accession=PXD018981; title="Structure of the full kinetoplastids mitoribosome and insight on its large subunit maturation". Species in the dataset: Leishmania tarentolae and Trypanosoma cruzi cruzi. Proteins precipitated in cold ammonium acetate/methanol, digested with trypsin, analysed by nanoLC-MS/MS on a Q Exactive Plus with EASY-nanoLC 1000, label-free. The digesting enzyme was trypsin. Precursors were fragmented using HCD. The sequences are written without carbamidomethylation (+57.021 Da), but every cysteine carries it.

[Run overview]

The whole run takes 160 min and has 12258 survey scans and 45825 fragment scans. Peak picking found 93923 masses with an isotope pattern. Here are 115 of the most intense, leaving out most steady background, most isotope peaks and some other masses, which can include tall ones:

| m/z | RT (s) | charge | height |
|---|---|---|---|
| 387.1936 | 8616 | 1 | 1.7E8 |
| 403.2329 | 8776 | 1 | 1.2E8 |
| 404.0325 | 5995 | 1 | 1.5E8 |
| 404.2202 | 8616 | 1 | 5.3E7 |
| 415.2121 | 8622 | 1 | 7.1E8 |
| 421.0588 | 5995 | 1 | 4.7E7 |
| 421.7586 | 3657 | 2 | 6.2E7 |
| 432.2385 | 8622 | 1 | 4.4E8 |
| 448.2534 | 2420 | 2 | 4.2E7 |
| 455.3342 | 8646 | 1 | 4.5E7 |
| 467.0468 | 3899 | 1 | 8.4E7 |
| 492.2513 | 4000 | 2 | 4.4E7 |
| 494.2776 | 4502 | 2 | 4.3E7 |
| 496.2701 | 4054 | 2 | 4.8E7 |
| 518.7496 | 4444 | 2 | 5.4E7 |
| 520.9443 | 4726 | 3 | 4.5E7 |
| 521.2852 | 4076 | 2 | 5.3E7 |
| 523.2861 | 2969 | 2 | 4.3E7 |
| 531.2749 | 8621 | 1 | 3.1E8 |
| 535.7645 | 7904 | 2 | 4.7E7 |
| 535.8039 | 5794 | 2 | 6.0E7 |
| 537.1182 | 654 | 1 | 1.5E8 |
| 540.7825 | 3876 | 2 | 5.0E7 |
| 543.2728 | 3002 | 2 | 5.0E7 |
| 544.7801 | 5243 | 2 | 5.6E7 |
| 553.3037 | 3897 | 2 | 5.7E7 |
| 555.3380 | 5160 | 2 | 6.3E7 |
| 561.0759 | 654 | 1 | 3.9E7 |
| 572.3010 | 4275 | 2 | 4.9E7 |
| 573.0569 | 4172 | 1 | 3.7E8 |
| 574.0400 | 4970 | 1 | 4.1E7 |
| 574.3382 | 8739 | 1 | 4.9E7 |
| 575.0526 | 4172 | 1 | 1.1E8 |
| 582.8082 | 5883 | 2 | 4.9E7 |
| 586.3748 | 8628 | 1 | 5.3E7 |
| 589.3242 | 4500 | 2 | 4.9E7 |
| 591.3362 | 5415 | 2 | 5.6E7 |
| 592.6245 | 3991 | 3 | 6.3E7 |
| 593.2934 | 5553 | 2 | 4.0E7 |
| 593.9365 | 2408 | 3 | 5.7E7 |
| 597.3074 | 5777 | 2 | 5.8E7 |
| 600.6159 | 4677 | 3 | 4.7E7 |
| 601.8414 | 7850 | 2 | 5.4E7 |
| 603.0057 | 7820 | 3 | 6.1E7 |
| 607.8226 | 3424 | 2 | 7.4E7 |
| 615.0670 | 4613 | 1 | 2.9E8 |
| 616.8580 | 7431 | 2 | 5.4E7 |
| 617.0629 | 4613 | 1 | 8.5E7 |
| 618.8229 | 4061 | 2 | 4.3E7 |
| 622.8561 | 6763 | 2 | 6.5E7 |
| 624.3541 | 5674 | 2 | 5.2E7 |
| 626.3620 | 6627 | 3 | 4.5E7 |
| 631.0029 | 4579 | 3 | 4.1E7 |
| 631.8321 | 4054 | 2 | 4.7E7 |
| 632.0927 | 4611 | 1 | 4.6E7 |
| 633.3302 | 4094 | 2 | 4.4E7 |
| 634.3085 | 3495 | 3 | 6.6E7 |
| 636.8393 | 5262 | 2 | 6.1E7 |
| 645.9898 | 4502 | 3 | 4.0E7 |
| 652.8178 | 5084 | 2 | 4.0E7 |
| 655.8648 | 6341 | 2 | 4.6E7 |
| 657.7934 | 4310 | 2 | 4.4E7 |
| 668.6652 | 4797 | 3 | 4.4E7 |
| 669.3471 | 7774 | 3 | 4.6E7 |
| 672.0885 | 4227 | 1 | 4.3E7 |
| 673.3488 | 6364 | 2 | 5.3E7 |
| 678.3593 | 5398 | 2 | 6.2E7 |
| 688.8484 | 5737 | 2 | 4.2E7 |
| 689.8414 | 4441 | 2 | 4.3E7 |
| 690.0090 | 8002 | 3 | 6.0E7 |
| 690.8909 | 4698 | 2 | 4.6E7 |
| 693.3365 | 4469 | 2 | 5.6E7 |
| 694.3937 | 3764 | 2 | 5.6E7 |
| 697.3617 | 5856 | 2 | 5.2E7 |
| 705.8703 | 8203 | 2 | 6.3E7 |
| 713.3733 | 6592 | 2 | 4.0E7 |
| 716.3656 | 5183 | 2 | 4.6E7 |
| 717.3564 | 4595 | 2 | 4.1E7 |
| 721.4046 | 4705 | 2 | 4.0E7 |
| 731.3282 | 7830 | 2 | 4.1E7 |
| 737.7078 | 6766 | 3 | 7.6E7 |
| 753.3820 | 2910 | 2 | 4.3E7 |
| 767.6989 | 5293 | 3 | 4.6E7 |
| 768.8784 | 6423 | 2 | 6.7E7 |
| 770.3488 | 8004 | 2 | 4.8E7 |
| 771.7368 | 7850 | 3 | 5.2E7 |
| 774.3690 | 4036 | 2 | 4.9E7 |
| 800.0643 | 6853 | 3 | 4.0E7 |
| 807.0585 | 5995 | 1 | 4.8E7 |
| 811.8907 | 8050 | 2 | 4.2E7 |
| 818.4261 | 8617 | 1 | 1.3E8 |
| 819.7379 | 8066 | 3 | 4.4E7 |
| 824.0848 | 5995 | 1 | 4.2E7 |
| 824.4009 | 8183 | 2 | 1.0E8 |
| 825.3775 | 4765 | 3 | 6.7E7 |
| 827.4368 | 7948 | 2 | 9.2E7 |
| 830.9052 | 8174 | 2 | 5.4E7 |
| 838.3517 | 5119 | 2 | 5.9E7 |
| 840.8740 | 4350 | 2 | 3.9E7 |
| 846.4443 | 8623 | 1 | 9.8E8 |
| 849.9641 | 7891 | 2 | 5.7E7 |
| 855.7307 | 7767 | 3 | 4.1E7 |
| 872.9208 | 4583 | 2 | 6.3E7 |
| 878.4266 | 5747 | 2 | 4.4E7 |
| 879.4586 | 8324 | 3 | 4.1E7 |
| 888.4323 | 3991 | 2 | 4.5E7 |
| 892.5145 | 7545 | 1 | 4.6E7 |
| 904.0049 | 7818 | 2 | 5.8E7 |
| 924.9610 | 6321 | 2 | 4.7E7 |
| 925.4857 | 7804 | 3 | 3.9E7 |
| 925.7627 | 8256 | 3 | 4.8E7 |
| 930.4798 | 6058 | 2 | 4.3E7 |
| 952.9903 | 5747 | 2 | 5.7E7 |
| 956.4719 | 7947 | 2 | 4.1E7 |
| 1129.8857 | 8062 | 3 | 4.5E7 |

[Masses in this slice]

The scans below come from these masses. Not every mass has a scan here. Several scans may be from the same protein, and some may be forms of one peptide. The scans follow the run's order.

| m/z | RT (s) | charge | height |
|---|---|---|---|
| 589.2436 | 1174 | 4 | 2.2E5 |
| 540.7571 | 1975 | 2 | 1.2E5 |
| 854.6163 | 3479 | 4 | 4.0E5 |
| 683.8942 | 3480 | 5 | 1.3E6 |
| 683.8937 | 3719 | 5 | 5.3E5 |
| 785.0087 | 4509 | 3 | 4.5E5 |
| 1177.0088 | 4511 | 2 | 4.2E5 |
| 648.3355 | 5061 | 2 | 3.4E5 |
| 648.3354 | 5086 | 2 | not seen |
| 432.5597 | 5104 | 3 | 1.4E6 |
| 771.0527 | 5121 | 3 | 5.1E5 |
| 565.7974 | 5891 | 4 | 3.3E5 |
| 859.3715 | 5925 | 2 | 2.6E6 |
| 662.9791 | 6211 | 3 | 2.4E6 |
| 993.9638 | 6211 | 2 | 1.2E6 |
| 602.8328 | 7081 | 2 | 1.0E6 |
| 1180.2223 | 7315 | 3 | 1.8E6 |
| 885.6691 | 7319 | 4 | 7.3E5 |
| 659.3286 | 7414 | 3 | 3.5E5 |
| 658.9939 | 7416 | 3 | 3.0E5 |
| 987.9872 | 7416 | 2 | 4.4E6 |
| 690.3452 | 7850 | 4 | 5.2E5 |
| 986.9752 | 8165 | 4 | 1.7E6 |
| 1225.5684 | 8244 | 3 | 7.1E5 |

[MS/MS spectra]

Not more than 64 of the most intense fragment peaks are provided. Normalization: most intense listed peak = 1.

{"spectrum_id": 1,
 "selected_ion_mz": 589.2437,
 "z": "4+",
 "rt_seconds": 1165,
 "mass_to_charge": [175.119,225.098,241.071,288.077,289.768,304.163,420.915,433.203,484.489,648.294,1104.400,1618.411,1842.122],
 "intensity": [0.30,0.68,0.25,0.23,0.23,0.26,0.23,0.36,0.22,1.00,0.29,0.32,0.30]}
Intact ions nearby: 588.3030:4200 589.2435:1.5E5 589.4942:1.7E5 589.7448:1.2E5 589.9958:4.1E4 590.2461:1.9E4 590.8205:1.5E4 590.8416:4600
Fragment matches: 648.294: y5; 225.098: b2; 433.203: y3; 175.119: y1; 304.163: y2
Proposed peptide: SHSAAEDEHHSDSASSASQEER [60%]
Protein: Uncharacterized protein (LtaPh_2808600, A0A640KKI8), if the peptide is right

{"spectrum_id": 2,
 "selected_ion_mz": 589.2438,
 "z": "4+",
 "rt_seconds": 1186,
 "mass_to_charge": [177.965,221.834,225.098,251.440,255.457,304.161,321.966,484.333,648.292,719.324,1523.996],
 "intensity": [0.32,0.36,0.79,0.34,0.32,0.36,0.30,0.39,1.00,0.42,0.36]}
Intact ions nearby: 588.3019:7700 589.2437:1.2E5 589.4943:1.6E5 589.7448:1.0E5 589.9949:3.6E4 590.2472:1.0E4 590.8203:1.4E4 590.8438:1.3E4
Fragment matches: 648.292: y5; 225.098: b2; 719.324: y6; 304.161: y2
Proposed peptide: SHSAAEDEHHSDSASSASQEER [60%]
Protein: Uncharacterized protein (LtaPh_2808600, A0A640KKI8), if the peptide is right

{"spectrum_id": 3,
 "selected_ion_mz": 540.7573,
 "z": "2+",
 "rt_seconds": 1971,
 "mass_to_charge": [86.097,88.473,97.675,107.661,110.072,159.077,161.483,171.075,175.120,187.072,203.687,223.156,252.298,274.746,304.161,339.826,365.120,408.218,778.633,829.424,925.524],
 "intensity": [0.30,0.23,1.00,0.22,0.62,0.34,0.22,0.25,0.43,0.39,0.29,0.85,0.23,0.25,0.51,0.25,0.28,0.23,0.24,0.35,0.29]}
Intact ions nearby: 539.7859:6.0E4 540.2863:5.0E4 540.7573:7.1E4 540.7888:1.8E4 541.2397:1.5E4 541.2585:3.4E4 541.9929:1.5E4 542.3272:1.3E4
Fragment matches: 304.161: y2; 175.120: y1; 187.072: b2; 159.077: a2
Proposed peptide: DAASFREER [50%]
Protein: Uncharacterized protein (LtaPh_2808600, A0A640KKI8), if the peptide is right

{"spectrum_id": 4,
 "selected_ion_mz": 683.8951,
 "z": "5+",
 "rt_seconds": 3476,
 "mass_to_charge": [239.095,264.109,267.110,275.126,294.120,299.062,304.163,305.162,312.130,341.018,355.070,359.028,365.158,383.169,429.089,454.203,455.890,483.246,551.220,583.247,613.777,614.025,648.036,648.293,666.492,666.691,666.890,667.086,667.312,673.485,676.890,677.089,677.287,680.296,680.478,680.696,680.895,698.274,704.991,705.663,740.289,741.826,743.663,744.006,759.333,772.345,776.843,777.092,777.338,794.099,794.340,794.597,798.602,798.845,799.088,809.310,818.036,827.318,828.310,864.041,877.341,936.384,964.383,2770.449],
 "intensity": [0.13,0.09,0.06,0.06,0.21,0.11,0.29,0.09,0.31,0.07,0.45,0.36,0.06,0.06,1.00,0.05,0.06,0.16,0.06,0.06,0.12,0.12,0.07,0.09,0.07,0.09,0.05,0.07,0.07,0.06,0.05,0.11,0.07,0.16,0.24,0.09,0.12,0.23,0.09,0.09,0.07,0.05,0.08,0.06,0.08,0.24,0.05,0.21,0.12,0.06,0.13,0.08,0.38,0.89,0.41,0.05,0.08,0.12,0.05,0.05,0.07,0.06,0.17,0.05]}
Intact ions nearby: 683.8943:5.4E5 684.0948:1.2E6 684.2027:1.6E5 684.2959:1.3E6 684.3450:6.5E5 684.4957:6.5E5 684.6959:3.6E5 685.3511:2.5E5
Fragment matches: 312.130: b3; 304.163: y2; 772.345: y21(3+); 698.274: b7; 294.120: b3-18; 964.383: b9; 483.246: y8(2+); 680.296: p-18(5+); 827.318: b8; 666.691: y30(5+) iso1; 704.991: y19(3+); 818.036: y22(3+); 667.086: y30(5+) iso3; 666.492: y30(5+); 455.890: y11(3+); 583.247: b6; 551.220: b10(2+); 936.384: a9; 383.169: b4; 365.158: b4-18; 454.203: b5; 666.890: y30(5+) iso2; 809.310: b8-18
Proposed peptide: SHSAAEDEHHSDSASSASQEERDAASFREER [90%]
Protein: Uncharacterized protein (LtaPh_2808600, A0A640KKI8)

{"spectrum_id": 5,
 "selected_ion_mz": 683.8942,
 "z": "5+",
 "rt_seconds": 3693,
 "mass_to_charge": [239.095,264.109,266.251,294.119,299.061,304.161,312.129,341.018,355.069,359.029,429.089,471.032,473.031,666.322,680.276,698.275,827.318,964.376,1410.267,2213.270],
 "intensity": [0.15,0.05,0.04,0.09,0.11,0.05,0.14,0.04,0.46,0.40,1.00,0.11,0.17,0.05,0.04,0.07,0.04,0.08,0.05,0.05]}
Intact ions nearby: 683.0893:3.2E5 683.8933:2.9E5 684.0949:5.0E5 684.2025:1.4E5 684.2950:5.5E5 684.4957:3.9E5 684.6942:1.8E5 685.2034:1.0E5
The same precursor as scan 4, but 4 min later. Recurring here: scan 4's b3, b7, b8, b9 and y2.
Fragment matches: 312.129: b3; 294.119: b3-18; 964.376: b9; 698.275: b7; 304.161: y2; 827.318: b8
Proposed peptide: SHSAAEDEHHSDSASSASQEERDAASFREER [60%]
Protein: Uncharacterized protein (LtaPh_2808600, A0A640KKI8), if the peptide is right

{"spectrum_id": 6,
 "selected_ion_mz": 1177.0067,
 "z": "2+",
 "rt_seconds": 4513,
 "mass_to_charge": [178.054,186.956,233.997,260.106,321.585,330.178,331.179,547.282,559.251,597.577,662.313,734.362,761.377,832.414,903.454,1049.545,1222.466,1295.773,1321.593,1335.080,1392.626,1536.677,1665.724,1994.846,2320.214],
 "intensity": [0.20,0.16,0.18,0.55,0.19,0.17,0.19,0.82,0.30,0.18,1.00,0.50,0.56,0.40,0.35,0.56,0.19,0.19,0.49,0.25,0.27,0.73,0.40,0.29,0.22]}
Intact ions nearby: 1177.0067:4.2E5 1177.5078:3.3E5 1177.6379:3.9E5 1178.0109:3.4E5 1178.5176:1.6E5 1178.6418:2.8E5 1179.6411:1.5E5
Fragment matches: 662.313: y6; 547.282: y5; 1536.677: y16; 761.377: y7; 260.106: b3; 1321.593: y13; 832.414: y8; 1665.724: y17; 903.454: y9; 559.251: b6; 1994.846: y20; 1392.626: y14
Proposed peptide: AGMVEAEEGSASDSEAAVDGQQSK [99%]
Protein: Uncharacterized protein (LtaPh_2808600, A0A640KKI8)

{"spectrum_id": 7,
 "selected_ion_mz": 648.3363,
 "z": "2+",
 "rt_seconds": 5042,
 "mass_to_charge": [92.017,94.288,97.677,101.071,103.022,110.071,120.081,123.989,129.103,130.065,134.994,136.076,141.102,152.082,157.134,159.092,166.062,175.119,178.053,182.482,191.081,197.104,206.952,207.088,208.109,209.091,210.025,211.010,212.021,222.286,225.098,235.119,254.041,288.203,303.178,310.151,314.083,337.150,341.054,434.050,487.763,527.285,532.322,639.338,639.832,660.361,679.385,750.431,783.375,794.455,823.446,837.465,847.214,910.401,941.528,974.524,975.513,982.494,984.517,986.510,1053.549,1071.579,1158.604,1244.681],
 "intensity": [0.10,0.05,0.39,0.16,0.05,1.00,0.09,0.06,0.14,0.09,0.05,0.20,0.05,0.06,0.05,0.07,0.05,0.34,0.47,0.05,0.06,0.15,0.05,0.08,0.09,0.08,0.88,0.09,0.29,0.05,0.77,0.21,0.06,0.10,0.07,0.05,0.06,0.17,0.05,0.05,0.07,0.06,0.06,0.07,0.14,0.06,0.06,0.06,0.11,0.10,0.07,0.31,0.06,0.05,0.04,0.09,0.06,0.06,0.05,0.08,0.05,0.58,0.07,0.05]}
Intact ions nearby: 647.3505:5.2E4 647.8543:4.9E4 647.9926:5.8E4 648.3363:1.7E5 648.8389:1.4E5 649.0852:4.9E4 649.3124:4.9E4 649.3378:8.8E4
Fragment matches: 110.071: H immonium; 225.098: b2; 1071.579: y9; 175.119: y1; 837.465: y7; 235.119: int. PH; 197.104: a2; 288.203: y2; 974.524: y8; 120.081: F immonium; 207.088: b2-18; 1158.604: y10; 487.763: y8(2+); 750.431: y6; 527.285: y9-18(2+); 532.322: y4; 679.385: y5
Proposed peptide: HSPHSAFPFLR [99%]
Protein: Uncharacterized protein (LtaPh_2808600, A0A640KKI8)

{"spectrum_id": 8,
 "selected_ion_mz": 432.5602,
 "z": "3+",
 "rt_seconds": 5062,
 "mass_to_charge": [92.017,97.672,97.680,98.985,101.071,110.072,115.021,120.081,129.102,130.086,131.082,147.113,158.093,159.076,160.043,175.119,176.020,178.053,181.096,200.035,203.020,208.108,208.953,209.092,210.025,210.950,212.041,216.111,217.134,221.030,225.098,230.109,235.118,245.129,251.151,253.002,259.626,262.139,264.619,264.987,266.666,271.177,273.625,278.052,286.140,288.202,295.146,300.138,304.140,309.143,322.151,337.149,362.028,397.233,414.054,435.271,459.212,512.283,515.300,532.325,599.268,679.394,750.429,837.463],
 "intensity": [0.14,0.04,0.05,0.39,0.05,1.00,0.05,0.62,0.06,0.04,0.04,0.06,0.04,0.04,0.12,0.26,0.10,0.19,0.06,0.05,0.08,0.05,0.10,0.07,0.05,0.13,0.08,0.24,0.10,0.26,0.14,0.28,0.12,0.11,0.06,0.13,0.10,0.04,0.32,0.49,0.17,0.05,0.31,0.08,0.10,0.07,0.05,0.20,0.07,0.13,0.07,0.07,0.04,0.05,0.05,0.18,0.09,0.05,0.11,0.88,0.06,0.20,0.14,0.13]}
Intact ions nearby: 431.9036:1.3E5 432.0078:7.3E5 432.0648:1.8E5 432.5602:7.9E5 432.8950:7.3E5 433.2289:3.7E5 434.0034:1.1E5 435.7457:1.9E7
Same neutral mass as scan 7, at another charge and at about the same time. Recurring here: that scan's b2, y1, y2, y4, y5, y6 and y7.
Fragment matches: 110.072: H immonium; 532.325: y4; 120.081: F immonium; 264.619: b5-18(2+); 273.625: b5(2+); 230.109: b4(2+); 175.119: y1; 300.138: b6-18(2+); 679.394: y5; 435.271: y3; 266.666: y4(2+); 750.429: y6; 225.098: b2; 309.143: b6(2+); 837.463: y7; 235.118: int. PH; 245.129: int. FP; 515.300: y4-17; 217.134: int. FP-28; 459.212: b4; 304.140: b3-18; 322.151: b3; 288.202: y2; 599.268: b6-18; 271.177: y2-17; 158.093: y1-17; 159.076: int. SA; 131.082: int. SA-28
Proposed peptide: HSPHSAFPFLR [99%]
Protein: Uncharacterized protein (LtaPh_2808600, A0A640KKI8)

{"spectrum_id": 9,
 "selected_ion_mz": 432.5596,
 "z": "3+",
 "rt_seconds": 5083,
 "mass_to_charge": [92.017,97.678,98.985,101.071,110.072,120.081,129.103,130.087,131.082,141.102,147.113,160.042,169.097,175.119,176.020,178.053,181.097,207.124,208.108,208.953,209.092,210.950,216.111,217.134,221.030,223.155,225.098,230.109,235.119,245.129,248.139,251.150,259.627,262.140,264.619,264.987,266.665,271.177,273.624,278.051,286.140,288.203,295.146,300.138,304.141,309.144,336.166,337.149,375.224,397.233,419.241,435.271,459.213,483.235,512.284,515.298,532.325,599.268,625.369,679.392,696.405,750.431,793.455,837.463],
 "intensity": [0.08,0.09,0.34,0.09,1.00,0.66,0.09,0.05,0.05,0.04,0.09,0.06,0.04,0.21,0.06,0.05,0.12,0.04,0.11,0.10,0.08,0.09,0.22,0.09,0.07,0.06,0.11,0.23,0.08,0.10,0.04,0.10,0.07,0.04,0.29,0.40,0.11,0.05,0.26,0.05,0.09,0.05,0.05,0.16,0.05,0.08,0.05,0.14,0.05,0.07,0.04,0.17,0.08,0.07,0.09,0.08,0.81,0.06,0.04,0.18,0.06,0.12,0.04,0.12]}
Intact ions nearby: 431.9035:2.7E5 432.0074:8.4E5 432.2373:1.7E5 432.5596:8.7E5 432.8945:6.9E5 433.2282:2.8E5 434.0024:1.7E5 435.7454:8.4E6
The same neutral mass as scan 7, in a different charge state. The peaks in common include scan 7's b2, y1, y2, y4, y5, y6 and y7.
Fragment matches: 110.072: H immonium; 532.325: y4; 120.081: F immonium; 264.619: b5-18(2+); 273.624: b5(2+); 230.109: b4(2+); 175.119: y1; 679.392: y5; 435.271: y3; 300.138: b6-18(2+); 837.463: y7; 750.431: y6; 225.098: b2; 266.665: y4(2+); 245.129: int. FP; 217.134: int. FP-28; 515.298: y4-17; 309.144: b6(2+); 459.213: b4; 235.119: int. PH; 599.268: b6-18; 304.141: b3-18; 288.203: y2; 271.177: y2-17; 207.124: int. PH-28
Proposed peptide: HSPHSAFPFLR [99%]
Protein: Uncharacterized protein (LtaPh_2808600, A0A640KKI8)
Likely also present: QPQFPAIHIDK (3+), giving 147.113: y1; 262.140: y2; 375.224: y3; 512.284: y4; 625.369: y5; 696.405: y6; 793.455: y7

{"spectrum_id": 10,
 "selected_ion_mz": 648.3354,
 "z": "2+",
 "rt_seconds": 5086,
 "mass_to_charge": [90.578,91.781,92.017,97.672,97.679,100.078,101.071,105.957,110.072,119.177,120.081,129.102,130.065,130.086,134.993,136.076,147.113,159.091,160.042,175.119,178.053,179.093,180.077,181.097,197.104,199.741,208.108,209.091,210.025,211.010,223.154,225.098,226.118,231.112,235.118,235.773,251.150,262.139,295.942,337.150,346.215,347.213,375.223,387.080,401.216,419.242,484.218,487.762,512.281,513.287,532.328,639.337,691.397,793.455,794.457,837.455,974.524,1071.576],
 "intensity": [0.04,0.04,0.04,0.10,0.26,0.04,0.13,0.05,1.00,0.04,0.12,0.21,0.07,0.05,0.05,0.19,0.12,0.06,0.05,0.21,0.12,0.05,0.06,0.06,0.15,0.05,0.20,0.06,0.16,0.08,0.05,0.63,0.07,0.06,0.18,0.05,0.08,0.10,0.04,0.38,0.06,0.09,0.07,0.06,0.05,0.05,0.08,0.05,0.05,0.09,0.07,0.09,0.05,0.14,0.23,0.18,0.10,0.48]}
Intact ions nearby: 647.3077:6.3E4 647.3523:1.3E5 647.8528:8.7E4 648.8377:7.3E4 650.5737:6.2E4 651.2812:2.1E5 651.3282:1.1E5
Same neutral mass as scan 9, in a different charge state and at about the same time. Shared peaks include scan 9's b2, y1, y4 and y7.
Fragment matches: 110.072: H immonium; 225.098: b2; 1071.576: y9; 175.119: y1; 235.118: int. PH; 837.455: y7; 197.104: a2; 120.081: F immonium; 974.524: y8; 639.337: p-18(2+); 532.328: y4; 419.242: y7(2+); 487.762: y8(2+)
Proposed peptide: HSPHSAFPFLR [99%]
Protein: Uncharacterized protein (LtaPh_2808600, A0A640KKI8)

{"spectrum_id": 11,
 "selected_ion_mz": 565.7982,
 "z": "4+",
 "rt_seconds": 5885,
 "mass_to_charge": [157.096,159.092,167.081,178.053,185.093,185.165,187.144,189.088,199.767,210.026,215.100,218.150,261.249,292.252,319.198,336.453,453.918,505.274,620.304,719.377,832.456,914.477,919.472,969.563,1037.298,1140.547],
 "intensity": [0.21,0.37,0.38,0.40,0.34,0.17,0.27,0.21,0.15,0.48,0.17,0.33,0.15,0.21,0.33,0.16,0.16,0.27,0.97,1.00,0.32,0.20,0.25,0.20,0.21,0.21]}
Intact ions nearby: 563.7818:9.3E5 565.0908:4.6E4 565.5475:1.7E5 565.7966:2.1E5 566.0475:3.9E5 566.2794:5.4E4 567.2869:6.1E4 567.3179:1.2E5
Fragment matches: 719.377: y6; 620.304: y5; 167.081: int. PS-18; 159.092: W immonium; 185.093: int. PS; 319.198: y3; 218.150: y2; 832.456: y7; 505.274: y4; 919.472: y8; 189.088: int. ST; 157.096: int. PS-28; 914.477: b8
Proposed peptide: KRAVENESTLDPSLVDWTAK picked at isotope +1 [90%]
Protein: Uncharacterized protein (LtaPh_2808600, A0A640KKI8)

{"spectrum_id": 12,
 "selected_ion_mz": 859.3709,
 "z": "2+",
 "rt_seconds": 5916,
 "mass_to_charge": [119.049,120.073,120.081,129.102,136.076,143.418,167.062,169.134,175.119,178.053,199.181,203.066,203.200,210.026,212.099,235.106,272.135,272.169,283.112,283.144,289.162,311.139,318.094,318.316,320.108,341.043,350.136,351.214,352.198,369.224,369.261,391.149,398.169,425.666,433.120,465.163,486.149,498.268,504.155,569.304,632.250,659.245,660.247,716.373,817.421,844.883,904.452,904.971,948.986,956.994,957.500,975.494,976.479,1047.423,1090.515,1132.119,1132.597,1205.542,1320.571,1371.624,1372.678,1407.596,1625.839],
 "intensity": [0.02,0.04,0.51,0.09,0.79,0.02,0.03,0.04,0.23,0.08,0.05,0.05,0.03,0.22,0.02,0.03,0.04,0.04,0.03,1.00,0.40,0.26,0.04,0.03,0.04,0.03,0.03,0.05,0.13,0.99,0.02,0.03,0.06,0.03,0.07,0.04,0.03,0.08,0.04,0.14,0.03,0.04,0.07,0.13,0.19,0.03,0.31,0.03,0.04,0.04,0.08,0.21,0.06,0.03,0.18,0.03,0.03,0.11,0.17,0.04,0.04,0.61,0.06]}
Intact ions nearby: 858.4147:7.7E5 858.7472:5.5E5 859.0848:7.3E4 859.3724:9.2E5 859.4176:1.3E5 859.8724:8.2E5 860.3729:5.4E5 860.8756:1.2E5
Fragment matches: 283.144: a2; 369.224: y3; 136.076: Y immonium; 1407.596: y13; 120.081: F immonium; 904.452: y8; 311.139: b2; 175.119: y1; 975.494: y9; 817.421: y7; 1090.515: y10; 1320.571: y12; 569.304: y5; 716.373: y6; 352.198: y3-17; 1205.542: y11; 498.268: y4; 433.120: int. SDDD; 398.169: b3; 203.066: int. SD; 351.214: y3-18; 465.163: int. FSDD; 272.169: y2; 318.094: int. SDD; 350.136: int. FSD; 235.106: int. FS
Proposed peptide: YFSDDDASTFAEPPR [99%]
Protein: Uncharacterized protein (LtaPh_2808600, A0A640KKI8)

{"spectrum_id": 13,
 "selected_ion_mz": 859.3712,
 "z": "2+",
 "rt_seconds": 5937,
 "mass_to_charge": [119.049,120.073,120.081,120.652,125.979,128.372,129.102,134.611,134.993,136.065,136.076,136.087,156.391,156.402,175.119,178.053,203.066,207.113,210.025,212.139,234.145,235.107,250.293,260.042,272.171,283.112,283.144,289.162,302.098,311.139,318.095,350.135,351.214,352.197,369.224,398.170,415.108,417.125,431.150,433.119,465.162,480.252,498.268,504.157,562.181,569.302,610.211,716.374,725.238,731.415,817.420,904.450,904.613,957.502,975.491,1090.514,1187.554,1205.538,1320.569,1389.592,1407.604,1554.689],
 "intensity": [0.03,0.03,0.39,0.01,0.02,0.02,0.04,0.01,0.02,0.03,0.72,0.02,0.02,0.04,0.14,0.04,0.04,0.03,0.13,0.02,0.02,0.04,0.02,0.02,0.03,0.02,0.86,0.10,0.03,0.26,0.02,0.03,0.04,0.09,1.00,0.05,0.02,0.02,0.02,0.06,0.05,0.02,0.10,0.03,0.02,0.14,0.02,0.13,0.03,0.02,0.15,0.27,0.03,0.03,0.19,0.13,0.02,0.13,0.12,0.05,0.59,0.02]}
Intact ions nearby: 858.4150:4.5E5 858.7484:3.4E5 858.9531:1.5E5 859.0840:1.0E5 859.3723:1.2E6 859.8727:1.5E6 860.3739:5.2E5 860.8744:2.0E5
Same precursor as scan 12 and at about the same time. Shared peaks include scan 12's y6, y7, y8, y9, y10, y11, y12 and y13.
Fragment matches: 369.224: y3; 283.144: a2; 136.076: Y immonium; 1407.604: y13; 120.081: F immonium; 904.450: y8; 311.139: b2; 975.491: y9; 817.420: y7; 175.119: y1; 569.302: y5; 1205.538: y11; 716.374: y6; 1090.514: y10; 1320.569: y12; 498.268: y4; 352.197: y3-17; 433.119: int. SDDD; 398.170: b3; 1389.592: y13-18; 465.162: int. FSDD; 351.214: y3-18; 203.066: int. SD; 235.107: int. FS; 350.135: int. FSD; 725.238: b6-18; 207.113: int. FS-28; 272.171: y2; 302.098: int. DDA; 610.211: b5-18; 417.125: int. DDDA; 480.252: y4-18; 318.095: int. SDD
Proposed peptide: YFSDDDASTFAEPPR [99%]
Protein: Uncharacterized protein (LtaPh_2808600, A0A640KKI8)

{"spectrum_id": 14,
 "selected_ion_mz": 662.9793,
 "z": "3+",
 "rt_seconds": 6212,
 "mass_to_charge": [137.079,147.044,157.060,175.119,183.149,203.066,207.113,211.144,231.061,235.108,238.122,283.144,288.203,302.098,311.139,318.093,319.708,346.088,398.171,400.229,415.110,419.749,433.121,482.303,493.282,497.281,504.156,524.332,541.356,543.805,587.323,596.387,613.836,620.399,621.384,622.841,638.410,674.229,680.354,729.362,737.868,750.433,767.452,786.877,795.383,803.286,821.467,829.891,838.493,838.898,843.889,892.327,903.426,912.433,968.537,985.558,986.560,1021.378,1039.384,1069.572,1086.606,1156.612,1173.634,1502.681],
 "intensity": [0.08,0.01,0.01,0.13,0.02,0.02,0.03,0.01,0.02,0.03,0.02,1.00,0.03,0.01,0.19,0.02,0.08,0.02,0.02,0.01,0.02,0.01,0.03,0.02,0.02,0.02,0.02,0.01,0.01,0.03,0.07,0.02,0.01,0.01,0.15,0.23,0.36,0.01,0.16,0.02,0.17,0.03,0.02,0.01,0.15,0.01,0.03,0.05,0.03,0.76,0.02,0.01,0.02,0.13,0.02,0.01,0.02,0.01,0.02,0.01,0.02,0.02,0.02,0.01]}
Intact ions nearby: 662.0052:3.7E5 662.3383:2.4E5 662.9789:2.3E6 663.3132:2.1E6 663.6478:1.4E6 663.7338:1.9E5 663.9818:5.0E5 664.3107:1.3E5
Compared with scan 13, this peptide measures about 269.19 Da heavier. Recurring here: that scan's b2, b3 and y1. Moved by the same mass: that scan's y2 to 541.356 (y4 here), y3 to 638.410 (y5 here), y4 to 767.452 (y6 here), y5 to 838.493 (y7 here), y6 to 985.558 (y8 here).
Fragment matches: 283.144: a2; 838.898: y15(2+); 638.410: y5; 622.841: y11(2+); 311.139: b2; 737.868: y13(2+); 680.354: y12(2+); 795.383: y14(2+); 621.384: y5-17; 175.119: y1; 912.433: y16(2+); 319.708: y5(2+); 587.323: y10(2+); 829.891: y15-18(2+); 543.805: y9(2+); 821.467: y7-17; 838.493: y7; 207.113: int. FS-28; 235.108: int. FS; 288.203: y2; 750.433: y6-17; 433.121: int. SDDD; 398.171: b3; 318.093: int. SDD; 493.282: y8(2+); 1156.612: y10-17; 346.088: int. DDD; 767.452: y6; 1086.606: y9; 1173.634: y10; 968.537: y8-17; 231.061: int. DD; 903.426: y16-18(2+); 986.560: y8 iso1; 729.362: y13-17(2+); 203.066: int. SD; 985.558: y8; 1069.572: y9-17; 613.836: y11-18(2+); 302.098: int. DDA; 524.332: y4-17; 419.749: y7(2+); 541.356: y4
Proposed peptide: YFSDDDASTFAEPPRLR [99%]
Protein: Uncharacterized protein (LtaPh_2808600, A0A640KKI8)

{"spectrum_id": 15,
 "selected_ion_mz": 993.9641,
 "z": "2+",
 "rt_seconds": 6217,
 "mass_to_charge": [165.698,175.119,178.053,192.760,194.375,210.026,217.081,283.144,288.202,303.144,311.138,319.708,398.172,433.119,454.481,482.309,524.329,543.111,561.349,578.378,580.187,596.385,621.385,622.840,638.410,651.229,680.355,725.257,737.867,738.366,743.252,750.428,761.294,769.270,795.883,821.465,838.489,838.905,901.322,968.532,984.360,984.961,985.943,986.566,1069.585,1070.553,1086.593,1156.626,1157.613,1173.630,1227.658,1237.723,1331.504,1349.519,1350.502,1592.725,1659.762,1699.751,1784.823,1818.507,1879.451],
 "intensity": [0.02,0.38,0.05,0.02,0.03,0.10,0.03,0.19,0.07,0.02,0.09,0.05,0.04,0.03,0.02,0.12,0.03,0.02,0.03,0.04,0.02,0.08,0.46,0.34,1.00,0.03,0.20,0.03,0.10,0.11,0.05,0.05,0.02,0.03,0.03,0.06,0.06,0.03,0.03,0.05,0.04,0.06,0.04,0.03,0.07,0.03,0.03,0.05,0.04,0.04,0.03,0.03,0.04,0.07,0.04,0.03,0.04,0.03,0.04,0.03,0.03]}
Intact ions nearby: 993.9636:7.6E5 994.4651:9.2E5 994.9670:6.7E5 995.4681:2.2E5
Same neutral mass as scan 14, in a different charge state and at about the same time. Recurring here: that scan's y2, y5, y7, y10, y11(2+), y12(2+), y13(2+) and y15(2+).
Fragment matches: 638.410: y5; 621.385: y5-17; 175.119: y1; 622.840: y11(2+); 680.355: y12(2+); 283.144: a2; 738.366: y13(2+) iso1; 737.867: y13(2+); 311.138: b2; 288.202: y2; 1349.519: b12; 1069.585: y9-17; 838.489: y7; 984.961: p-18(2+); 821.465: y7-17; 743.252: b6; 968.532: y8-17; 750.428: y6-17; 1173.630: y10; 1659.762: y15-17; 984.360: b9-18; 398.172: b3; 1331.504: b12-18; 524.329: y4-17; 433.119: int. SDDD; 901.322: b8; 1227.658: y11-17; 838.905: y15(2+)
Proposed peptide: YFSDDDASTFAEPPRLR [99%]
Protein: Uncharacterized protein (LtaPh_2808600, A0A640KKI8)

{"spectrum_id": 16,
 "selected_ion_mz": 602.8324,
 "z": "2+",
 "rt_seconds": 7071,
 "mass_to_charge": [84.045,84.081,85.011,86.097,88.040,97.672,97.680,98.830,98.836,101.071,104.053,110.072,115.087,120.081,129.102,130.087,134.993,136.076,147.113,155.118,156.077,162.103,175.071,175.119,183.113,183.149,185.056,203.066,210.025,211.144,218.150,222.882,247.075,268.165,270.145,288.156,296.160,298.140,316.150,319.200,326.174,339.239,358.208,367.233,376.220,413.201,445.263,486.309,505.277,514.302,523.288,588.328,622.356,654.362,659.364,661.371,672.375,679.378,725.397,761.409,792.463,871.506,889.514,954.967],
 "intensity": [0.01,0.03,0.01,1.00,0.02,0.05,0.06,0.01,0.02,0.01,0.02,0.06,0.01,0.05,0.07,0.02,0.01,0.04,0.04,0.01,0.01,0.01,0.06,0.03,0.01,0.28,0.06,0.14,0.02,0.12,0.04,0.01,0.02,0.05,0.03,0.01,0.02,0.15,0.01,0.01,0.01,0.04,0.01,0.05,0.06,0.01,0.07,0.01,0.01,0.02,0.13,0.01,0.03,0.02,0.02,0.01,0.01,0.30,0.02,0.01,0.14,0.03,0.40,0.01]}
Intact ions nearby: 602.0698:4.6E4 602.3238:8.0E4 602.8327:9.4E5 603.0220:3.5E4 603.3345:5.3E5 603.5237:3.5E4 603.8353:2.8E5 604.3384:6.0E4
Fragment matches: 86.097: L/I immonium; 889.514: y9; 679.378: y7; 183.149: int. LP-28; 298.140: b3-18; 792.463: y8; 203.066: b2; 523.288: y5; 211.144: int. LP; 129.102: y1-18; 445.263: y9(2+); 175.071: a2; 376.220: y4; 185.056: b2-18; 268.165: int. PLG; 120.081: F immonium; 367.233: int. PLGV; 218.150: y2; 147.113: y1; 622.356: y6; 871.506: y9-18; 84.081: K-17 immonium; 130.087: y1-17; 88.040: a1; 514.302: int. PLGVF; 661.371: y7-18; 316.150: b3; 319.200: y3; 413.201: b4; 288.156: a3; 505.277: y5-18; 358.208: y4-18
Proposed peptide: DSLPLGVFGTAK [99%]
Protein: Uncharacterized protein (LtaPh_2808600, A0A640KKI8)

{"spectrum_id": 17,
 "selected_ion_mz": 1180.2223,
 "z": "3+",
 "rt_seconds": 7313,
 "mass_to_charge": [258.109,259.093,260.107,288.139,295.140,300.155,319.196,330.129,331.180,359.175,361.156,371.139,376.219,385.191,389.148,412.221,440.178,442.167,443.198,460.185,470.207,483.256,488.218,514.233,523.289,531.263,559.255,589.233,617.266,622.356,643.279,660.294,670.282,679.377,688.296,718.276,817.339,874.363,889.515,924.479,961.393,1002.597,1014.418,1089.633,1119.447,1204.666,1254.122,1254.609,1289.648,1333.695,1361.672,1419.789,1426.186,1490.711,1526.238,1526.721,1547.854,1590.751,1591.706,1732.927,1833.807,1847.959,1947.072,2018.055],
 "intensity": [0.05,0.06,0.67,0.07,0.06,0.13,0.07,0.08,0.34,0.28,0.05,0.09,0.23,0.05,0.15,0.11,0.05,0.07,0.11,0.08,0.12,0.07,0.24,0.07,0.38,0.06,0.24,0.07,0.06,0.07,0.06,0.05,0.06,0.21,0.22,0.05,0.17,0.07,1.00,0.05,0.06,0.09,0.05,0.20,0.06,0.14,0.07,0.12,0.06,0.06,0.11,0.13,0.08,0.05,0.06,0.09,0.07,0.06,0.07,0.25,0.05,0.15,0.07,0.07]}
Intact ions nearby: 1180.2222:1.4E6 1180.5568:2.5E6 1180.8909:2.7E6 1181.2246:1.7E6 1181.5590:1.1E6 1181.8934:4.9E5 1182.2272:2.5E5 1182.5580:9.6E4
Relative to scan 6, the neutral mass is about 1185.65 Da heavier. Shared peaks include that scan's b3 and b6. Moved by the same mass: scan 6's y5 to 1732.927 (y17 here), y6 to 1847.959 (y18 here), y8 to 2018.055 (y20 here).
Fragment matches: 889.515: y9; 260.107: b3; 523.289: y5; 331.180: a4; 359.175: b4; 1732.927: y17; 559.255: b6; 488.218: b5; 376.219: y4; 688.296: b7; 679.377: y7; 1089.633: y11; 817.339: b8; 1847.959: y18; 1204.666: y12; 300.155: int. VEA; 1419.789: y14; 470.207: b5-18; 1361.672: y28(2+); 1002.597: y10; 330.129: int. EAE; 1426.186: y29(2+); 622.356: y6; 1547.854: y15; 1254.122: y25(2+); 2018.055: y20; 874.363: b9; 319.196: y3; 288.139: int. GMV; 1289.648: y26(2+); 670.282: b7-18; 1526.238: y31(2+); 531.263: a6; 961.393: b10; 1590.751: y32(2+); 259.093: int. EE; 1014.418: b11-18; 1490.711: y30(2+); 924.479: y18(2+)
Proposed peptide: AGMVEAEEGSASDSEAAVDGQQSKDSLPLGVFGTAK [99%]
Protein: Uncharacterized protein (LtaPh_2808600, A0A640KKI8)

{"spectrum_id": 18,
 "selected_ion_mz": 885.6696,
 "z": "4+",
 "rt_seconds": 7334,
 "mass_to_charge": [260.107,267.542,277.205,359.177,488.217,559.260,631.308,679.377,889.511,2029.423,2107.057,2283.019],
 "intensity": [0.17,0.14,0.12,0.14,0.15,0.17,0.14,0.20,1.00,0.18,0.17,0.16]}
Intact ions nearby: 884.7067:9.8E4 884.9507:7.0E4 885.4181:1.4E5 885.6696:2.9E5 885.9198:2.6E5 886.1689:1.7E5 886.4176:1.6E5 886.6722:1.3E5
Fragment matches: 889.511: y9; 679.377: y7; 559.260: b6; 260.107: b3; 488.217: b5; 359.177: b4
Proposed peptide: AGMVEAEEGSASDSEAAVDGQQSKDSLPLGVFGTAK picked at isotope +1 [60%]
Protein: Uncharacterized protein (LtaPh_2808600, A0A640KKI8), if the peptide is right

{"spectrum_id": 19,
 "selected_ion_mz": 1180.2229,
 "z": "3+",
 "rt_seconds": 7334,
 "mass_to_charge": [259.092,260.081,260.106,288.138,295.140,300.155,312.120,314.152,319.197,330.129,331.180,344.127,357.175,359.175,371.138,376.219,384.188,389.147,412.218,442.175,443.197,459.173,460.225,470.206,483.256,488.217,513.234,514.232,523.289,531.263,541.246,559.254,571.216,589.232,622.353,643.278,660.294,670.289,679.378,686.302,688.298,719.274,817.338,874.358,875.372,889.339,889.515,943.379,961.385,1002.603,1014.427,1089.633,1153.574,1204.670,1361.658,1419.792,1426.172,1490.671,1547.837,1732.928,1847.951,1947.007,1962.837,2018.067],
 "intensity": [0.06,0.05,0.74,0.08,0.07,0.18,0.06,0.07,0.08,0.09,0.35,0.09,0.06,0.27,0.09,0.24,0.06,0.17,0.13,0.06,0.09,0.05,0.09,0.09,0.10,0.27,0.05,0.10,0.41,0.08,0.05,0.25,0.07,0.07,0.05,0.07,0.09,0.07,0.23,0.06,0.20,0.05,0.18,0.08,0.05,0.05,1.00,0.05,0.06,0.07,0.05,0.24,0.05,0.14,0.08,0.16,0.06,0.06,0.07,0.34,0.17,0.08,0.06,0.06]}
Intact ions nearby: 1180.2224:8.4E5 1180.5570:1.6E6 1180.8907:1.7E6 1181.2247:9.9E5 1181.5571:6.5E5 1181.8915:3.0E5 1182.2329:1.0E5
Same precursor as scan 17 and at about the same time. Shared peaks include that scan's y12, y14, y15, y17, y18, y20, y28(2+) and y29(2+).
Fragment matches: 889.515: y9; 260.106: b3; 523.289: y5; 331.180: a4; 1732.928: y17; 359.175: b4; 488.217: b5; 559.254: b6; 376.219: y4; 1089.633: y11; 679.378: y7; 688.298: b7; 817.338: b8; 300.155: int. VEA; 1847.951: y18; 1419.792: y14; 1204.670: y12; 470.206: b5-18; 330.129: int. EAE; 460.225: a5; 1947.007: y19; 531.263: a6; 1361.658: y28(2+); 319.197: y3; 288.138: int. GMV; 874.358: b9; 1002.603: y10; 1547.837: y15; 670.289: b7-18; 312.120: int. EAE-18; 259.092: int. EE; 2018.067: y20; 961.385: b10; 357.175: int. AAVD; 1426.172: y29(2+); 1014.427: b11-18; 943.379: b10-18; 541.246: b6-18; 622.353: y6; 459.173: int. EAEE
Proposed peptide: AGMVEAEEGSASDSEAAVDGQQSKDSLPLGVFGTAK [99%]
Protein: Uncharacterized protein (LtaPh_2808600, A0A640KKI8)

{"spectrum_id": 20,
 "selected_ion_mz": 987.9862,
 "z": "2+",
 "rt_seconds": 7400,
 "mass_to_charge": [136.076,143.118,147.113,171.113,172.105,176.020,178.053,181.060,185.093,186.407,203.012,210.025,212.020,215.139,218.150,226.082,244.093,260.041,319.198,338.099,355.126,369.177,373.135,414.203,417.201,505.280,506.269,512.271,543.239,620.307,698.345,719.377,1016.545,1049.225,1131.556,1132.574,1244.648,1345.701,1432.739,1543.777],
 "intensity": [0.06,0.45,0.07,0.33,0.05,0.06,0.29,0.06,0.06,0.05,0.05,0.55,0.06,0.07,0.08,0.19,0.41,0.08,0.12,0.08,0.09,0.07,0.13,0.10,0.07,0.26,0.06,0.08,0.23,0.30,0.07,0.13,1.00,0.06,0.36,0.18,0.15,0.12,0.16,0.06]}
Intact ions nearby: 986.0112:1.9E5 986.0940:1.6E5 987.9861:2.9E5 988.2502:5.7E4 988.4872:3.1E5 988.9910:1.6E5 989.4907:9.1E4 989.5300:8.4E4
Fragment matches: 1016.545: y9; 143.118: a2; 244.093: int. EN; 1131.556: y10; 171.113: b2; 620.307: y5; 505.280: y4; 543.239: b5; 226.082: int. EN-18; 1432.739: y13; 1244.648: y11; 373.135: int. ENE; 719.377: y6; 1345.701: y12; 319.198: y3; 414.203: b4; 355.126: int. ENE-18; 218.150: y2; 512.271: int. PSLVD; 417.201: int. STLD; 215.139: int. TL; 147.113: y1; 1543.777: y14-18; 185.093: int. PS
Proposed peptide: AVENESTLDPSLVDWTAK [99%]
Protein: Uncharacterized protein (LtaPh_2808600, A0A640KKI8)

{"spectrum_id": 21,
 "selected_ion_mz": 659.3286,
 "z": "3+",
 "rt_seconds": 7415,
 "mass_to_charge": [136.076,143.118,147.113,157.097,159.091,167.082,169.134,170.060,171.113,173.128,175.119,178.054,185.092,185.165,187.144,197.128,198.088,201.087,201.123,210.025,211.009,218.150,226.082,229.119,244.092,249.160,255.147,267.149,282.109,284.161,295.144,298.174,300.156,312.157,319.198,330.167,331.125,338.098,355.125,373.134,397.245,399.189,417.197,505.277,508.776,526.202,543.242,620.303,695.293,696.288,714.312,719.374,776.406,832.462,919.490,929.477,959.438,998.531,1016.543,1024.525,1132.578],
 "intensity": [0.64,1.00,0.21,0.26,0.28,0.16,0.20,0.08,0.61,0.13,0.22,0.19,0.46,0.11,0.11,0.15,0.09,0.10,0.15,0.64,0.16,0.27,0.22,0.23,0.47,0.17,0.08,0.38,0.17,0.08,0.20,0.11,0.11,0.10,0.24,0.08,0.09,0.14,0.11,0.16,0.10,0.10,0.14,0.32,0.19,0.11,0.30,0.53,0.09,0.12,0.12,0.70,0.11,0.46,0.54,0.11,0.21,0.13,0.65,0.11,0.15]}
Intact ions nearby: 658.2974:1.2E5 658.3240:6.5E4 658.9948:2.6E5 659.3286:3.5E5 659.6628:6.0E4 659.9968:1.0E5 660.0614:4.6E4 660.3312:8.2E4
Fragment matches: 143.118: a2; 719.374: y6; 1016.543: y9; 171.113: b2; 919.490: y8; 620.303: y5; 244.092: int. EN; 832.462: y7; 185.092: int. PS; 505.277: y4; 543.242: b5; 159.091: W immonium; 218.150: y2; 157.097: int. PS-28; 319.198: y3; 229.119: int. VE; 226.082: int. EN-18; 959.438: b9; 147.113: y1; 508.776: y9(2+); 373.134: int. ENE; 167.082: int. PS-18; 201.123: y2-17; 417.197: int. STLD; 998.531: y9-18; 300.156: b3; 298.174: int. PSL; 355.125: int. ENE-18; 397.245: int. PSLV; 312.157: int. TLD-18; 331.125: int. NES; 330.167: int. TLD
Proposed peptide: AVENESTLDPSLVDWTAK picked at isotope +1 [99%]
Protein: Uncharacterized protein (LtaPh_2808600, A0A640KKI8)

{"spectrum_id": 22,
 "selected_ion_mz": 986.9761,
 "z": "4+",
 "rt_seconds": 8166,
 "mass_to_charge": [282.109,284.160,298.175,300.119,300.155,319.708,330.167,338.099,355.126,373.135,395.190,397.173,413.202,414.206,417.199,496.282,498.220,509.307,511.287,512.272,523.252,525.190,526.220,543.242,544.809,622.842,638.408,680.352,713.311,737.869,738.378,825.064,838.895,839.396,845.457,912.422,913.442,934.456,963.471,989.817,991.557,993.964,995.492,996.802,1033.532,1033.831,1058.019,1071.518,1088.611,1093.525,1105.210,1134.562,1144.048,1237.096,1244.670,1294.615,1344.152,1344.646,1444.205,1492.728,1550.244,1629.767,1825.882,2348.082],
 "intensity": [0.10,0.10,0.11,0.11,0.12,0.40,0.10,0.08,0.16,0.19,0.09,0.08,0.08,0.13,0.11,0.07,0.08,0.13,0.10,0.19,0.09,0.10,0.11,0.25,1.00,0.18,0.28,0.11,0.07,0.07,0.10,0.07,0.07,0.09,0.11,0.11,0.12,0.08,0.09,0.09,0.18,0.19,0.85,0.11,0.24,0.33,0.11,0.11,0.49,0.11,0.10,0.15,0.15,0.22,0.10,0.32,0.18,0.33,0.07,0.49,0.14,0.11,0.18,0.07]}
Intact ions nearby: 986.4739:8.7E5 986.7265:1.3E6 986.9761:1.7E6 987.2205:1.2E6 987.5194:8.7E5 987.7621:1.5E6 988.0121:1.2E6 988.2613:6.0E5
Fragment matches: 995.492: y26(3+); 1492.728: y26(2+); 319.708: y5(2+); 1344.646: y23(2+) iso1; 1033.831: y27(3+); 1294.615: y22(2+); 638.408: y5; 543.242: b5; 1237.096: y21(2+); 512.272: int. PSLVD; 993.964: y17(2+); 373.135: int. ENE; 622.842: y11(2+); 1344.152: y23(2+); 355.126: int. ENE-18; 1144.048: y20(2+); 1550.244: y27(2+); 414.206: b4; 300.155: b3; 680.352: y12(2+); 1093.525: y19(2+); 1071.518: y28(3+); 526.220: b5-17; 300.119: int. DPS; 417.199: int. STLD; 298.175: int. PSL; 1058.019: y18(2+); 912.422: y16(2+); 1244.670: y11; 1105.210: y29(3+); 282.109: int. DPS-18; 330.167: int. TLD; 395.190: int. AEPP; 839.396: y15(2+) iso1; 397.173: b4-17; 413.202: int. LDPS; 737.869: y13(2+); 838.895: y15(2+); 825.064: y21(3+); 713.311: b7-18; 1444.205: y25(2+)
Proposed peptide: AVENESTLDPSLVDWTAKYFSDDDASTFAEPPRLR picked at isotope +2 [99%]
Protein: Uncharacterized protein (LtaPh_2808600, A0A640KKI8)

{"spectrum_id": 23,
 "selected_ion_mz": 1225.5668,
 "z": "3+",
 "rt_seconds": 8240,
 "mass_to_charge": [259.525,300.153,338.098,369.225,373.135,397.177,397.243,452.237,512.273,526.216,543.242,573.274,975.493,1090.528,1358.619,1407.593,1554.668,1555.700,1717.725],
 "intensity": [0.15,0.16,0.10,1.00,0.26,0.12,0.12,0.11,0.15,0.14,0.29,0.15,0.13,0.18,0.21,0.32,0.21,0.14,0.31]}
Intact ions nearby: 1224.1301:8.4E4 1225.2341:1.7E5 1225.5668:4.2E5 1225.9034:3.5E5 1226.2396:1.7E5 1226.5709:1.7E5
Fragment matches: 369.225: y3; 1407.593: y13; 1717.725: y15; 543.242: b5; 373.135: int. ENE; 1554.668: y14; 1090.528: y10; 300.153: b3; 512.273: int. PSLVD; 526.216: b5-17; 975.493: y9; 397.177: b4-17; 397.243: int. PSLV
Proposed peptide: AVENESTLDPSLVDWTAKYFSDDDASTFAEPPR picked at isotope +1 [90%]
Protein: Uncharacterized protein (LtaPh_2808600, A0A640KKI8)

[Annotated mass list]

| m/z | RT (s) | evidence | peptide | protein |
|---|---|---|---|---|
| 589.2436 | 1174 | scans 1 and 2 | SHSAAEDEHHSDSASSASQEER (uncertain) | Uncharacterized protein (A0A640KKI8), if the peptide is right |
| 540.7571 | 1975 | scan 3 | DAASFREER (uncertain) | Uncharacterized protein (A0A640KKI8), if the peptide is right |
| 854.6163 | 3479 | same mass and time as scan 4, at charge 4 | SHSAAEDEHHSDSASSASQEERDAASFREER | Uncharacterized protein (A0A640KKI8) |
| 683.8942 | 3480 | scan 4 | SHSAAEDEHHSDSASSASQEERDAASFREER | Uncharacterized protein (A0A640KKI8) |
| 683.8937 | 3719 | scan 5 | SHSAAEDEHHSDSASSASQEERDAASFREER (uncertain) | Uncharacterized protein (A0A640KKI8), if the peptide is right |
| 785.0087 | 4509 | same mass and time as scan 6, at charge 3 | AGMVEAEEGSASDSEAAVDGQQSK | Uncharacterized protein (A0A640KKI8) |
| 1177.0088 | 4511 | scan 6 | AGMVEAEEGSASDSEAAVDGQQSK | Uncharacterized protein (A0A640KKI8) |
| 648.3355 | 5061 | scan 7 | HSPHSAFPFLR | Uncharacterized protein (A0A640KKI8) |
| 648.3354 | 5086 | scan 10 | HSPHSAFPFLR | Uncharacterized protein (A0A640KKI8) |
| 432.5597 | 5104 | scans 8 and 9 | HSPHSAFPFLR | Uncharacterized protein (A0A640KKI8) |
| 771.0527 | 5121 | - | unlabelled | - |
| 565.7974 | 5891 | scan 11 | KRAVENESTLDPSLVDWTAK picked at isotope +1 | Uncharacterized protein (A0A640KKI8) |
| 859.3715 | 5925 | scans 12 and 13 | YFSDDDASTFAEPPR | Uncharacterized protein (A0A640KKI8) |
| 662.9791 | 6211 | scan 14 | YFSDDDASTFAEPPRLR | Uncharacterized protein (A0A640KKI8) |
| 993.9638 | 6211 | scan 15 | YFSDDDASTFAEPPRLR | Uncharacterized protein (A0A640KKI8) |
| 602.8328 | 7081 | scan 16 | DSLPLGVFGTAK | Uncharacterized protein (A0A640KKI8) |
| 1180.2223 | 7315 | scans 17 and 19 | AGMVEAEEGSASDSEAAVDGQQSKDSLPLGVFGTAK | Uncharacterized protein (A0A640KKI8) |
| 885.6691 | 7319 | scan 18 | AGMVEAEEGSASDSEAAVDGQQSKDSLPLGVFGTAK picked at isotope +1 (uncertain) | Uncharacterized protein (A0A640KKI8), if the peptide is right |
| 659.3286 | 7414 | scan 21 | AVENESTLDPSLVDWTAK picked at isotope +1 | Uncharacterized protein (A0A640KKI8) |
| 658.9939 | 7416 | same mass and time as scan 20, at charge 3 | AVENESTLDPSLVDWTAK | Uncharacterized protein (A0A640KKI8) |
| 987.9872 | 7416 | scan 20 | AVENESTLDPSLVDWTAK | Uncharacterized protein (A0A640KKI8) |
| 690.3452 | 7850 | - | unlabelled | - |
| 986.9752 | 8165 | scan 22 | AVENESTLDPSLVDWTAKYFSDDDASTFAEPPRLR picked at isotope +2 | Uncharacterized protein (A0A640KKI8) |
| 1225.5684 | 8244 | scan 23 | AVENESTLDPSLVDWTAKYFSDDDASTFAEPPR picked at isotope +1 | Uncharacterized protein (A0A640KKI8) |

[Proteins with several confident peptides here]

- Scans 4, 6, 7, 8, 9, 10, 11, 12, 13, 14, 15, 16, 17, 19, 20, 21, 22 and 23: 11 peptides of Uncharacterized protein (LtaPh_2808600, A0A640KKI8). These scans cover residues 237-267 and 292-375 of its 496 residues. Scans 1, 2, 3, 5 and 18 may belong here too.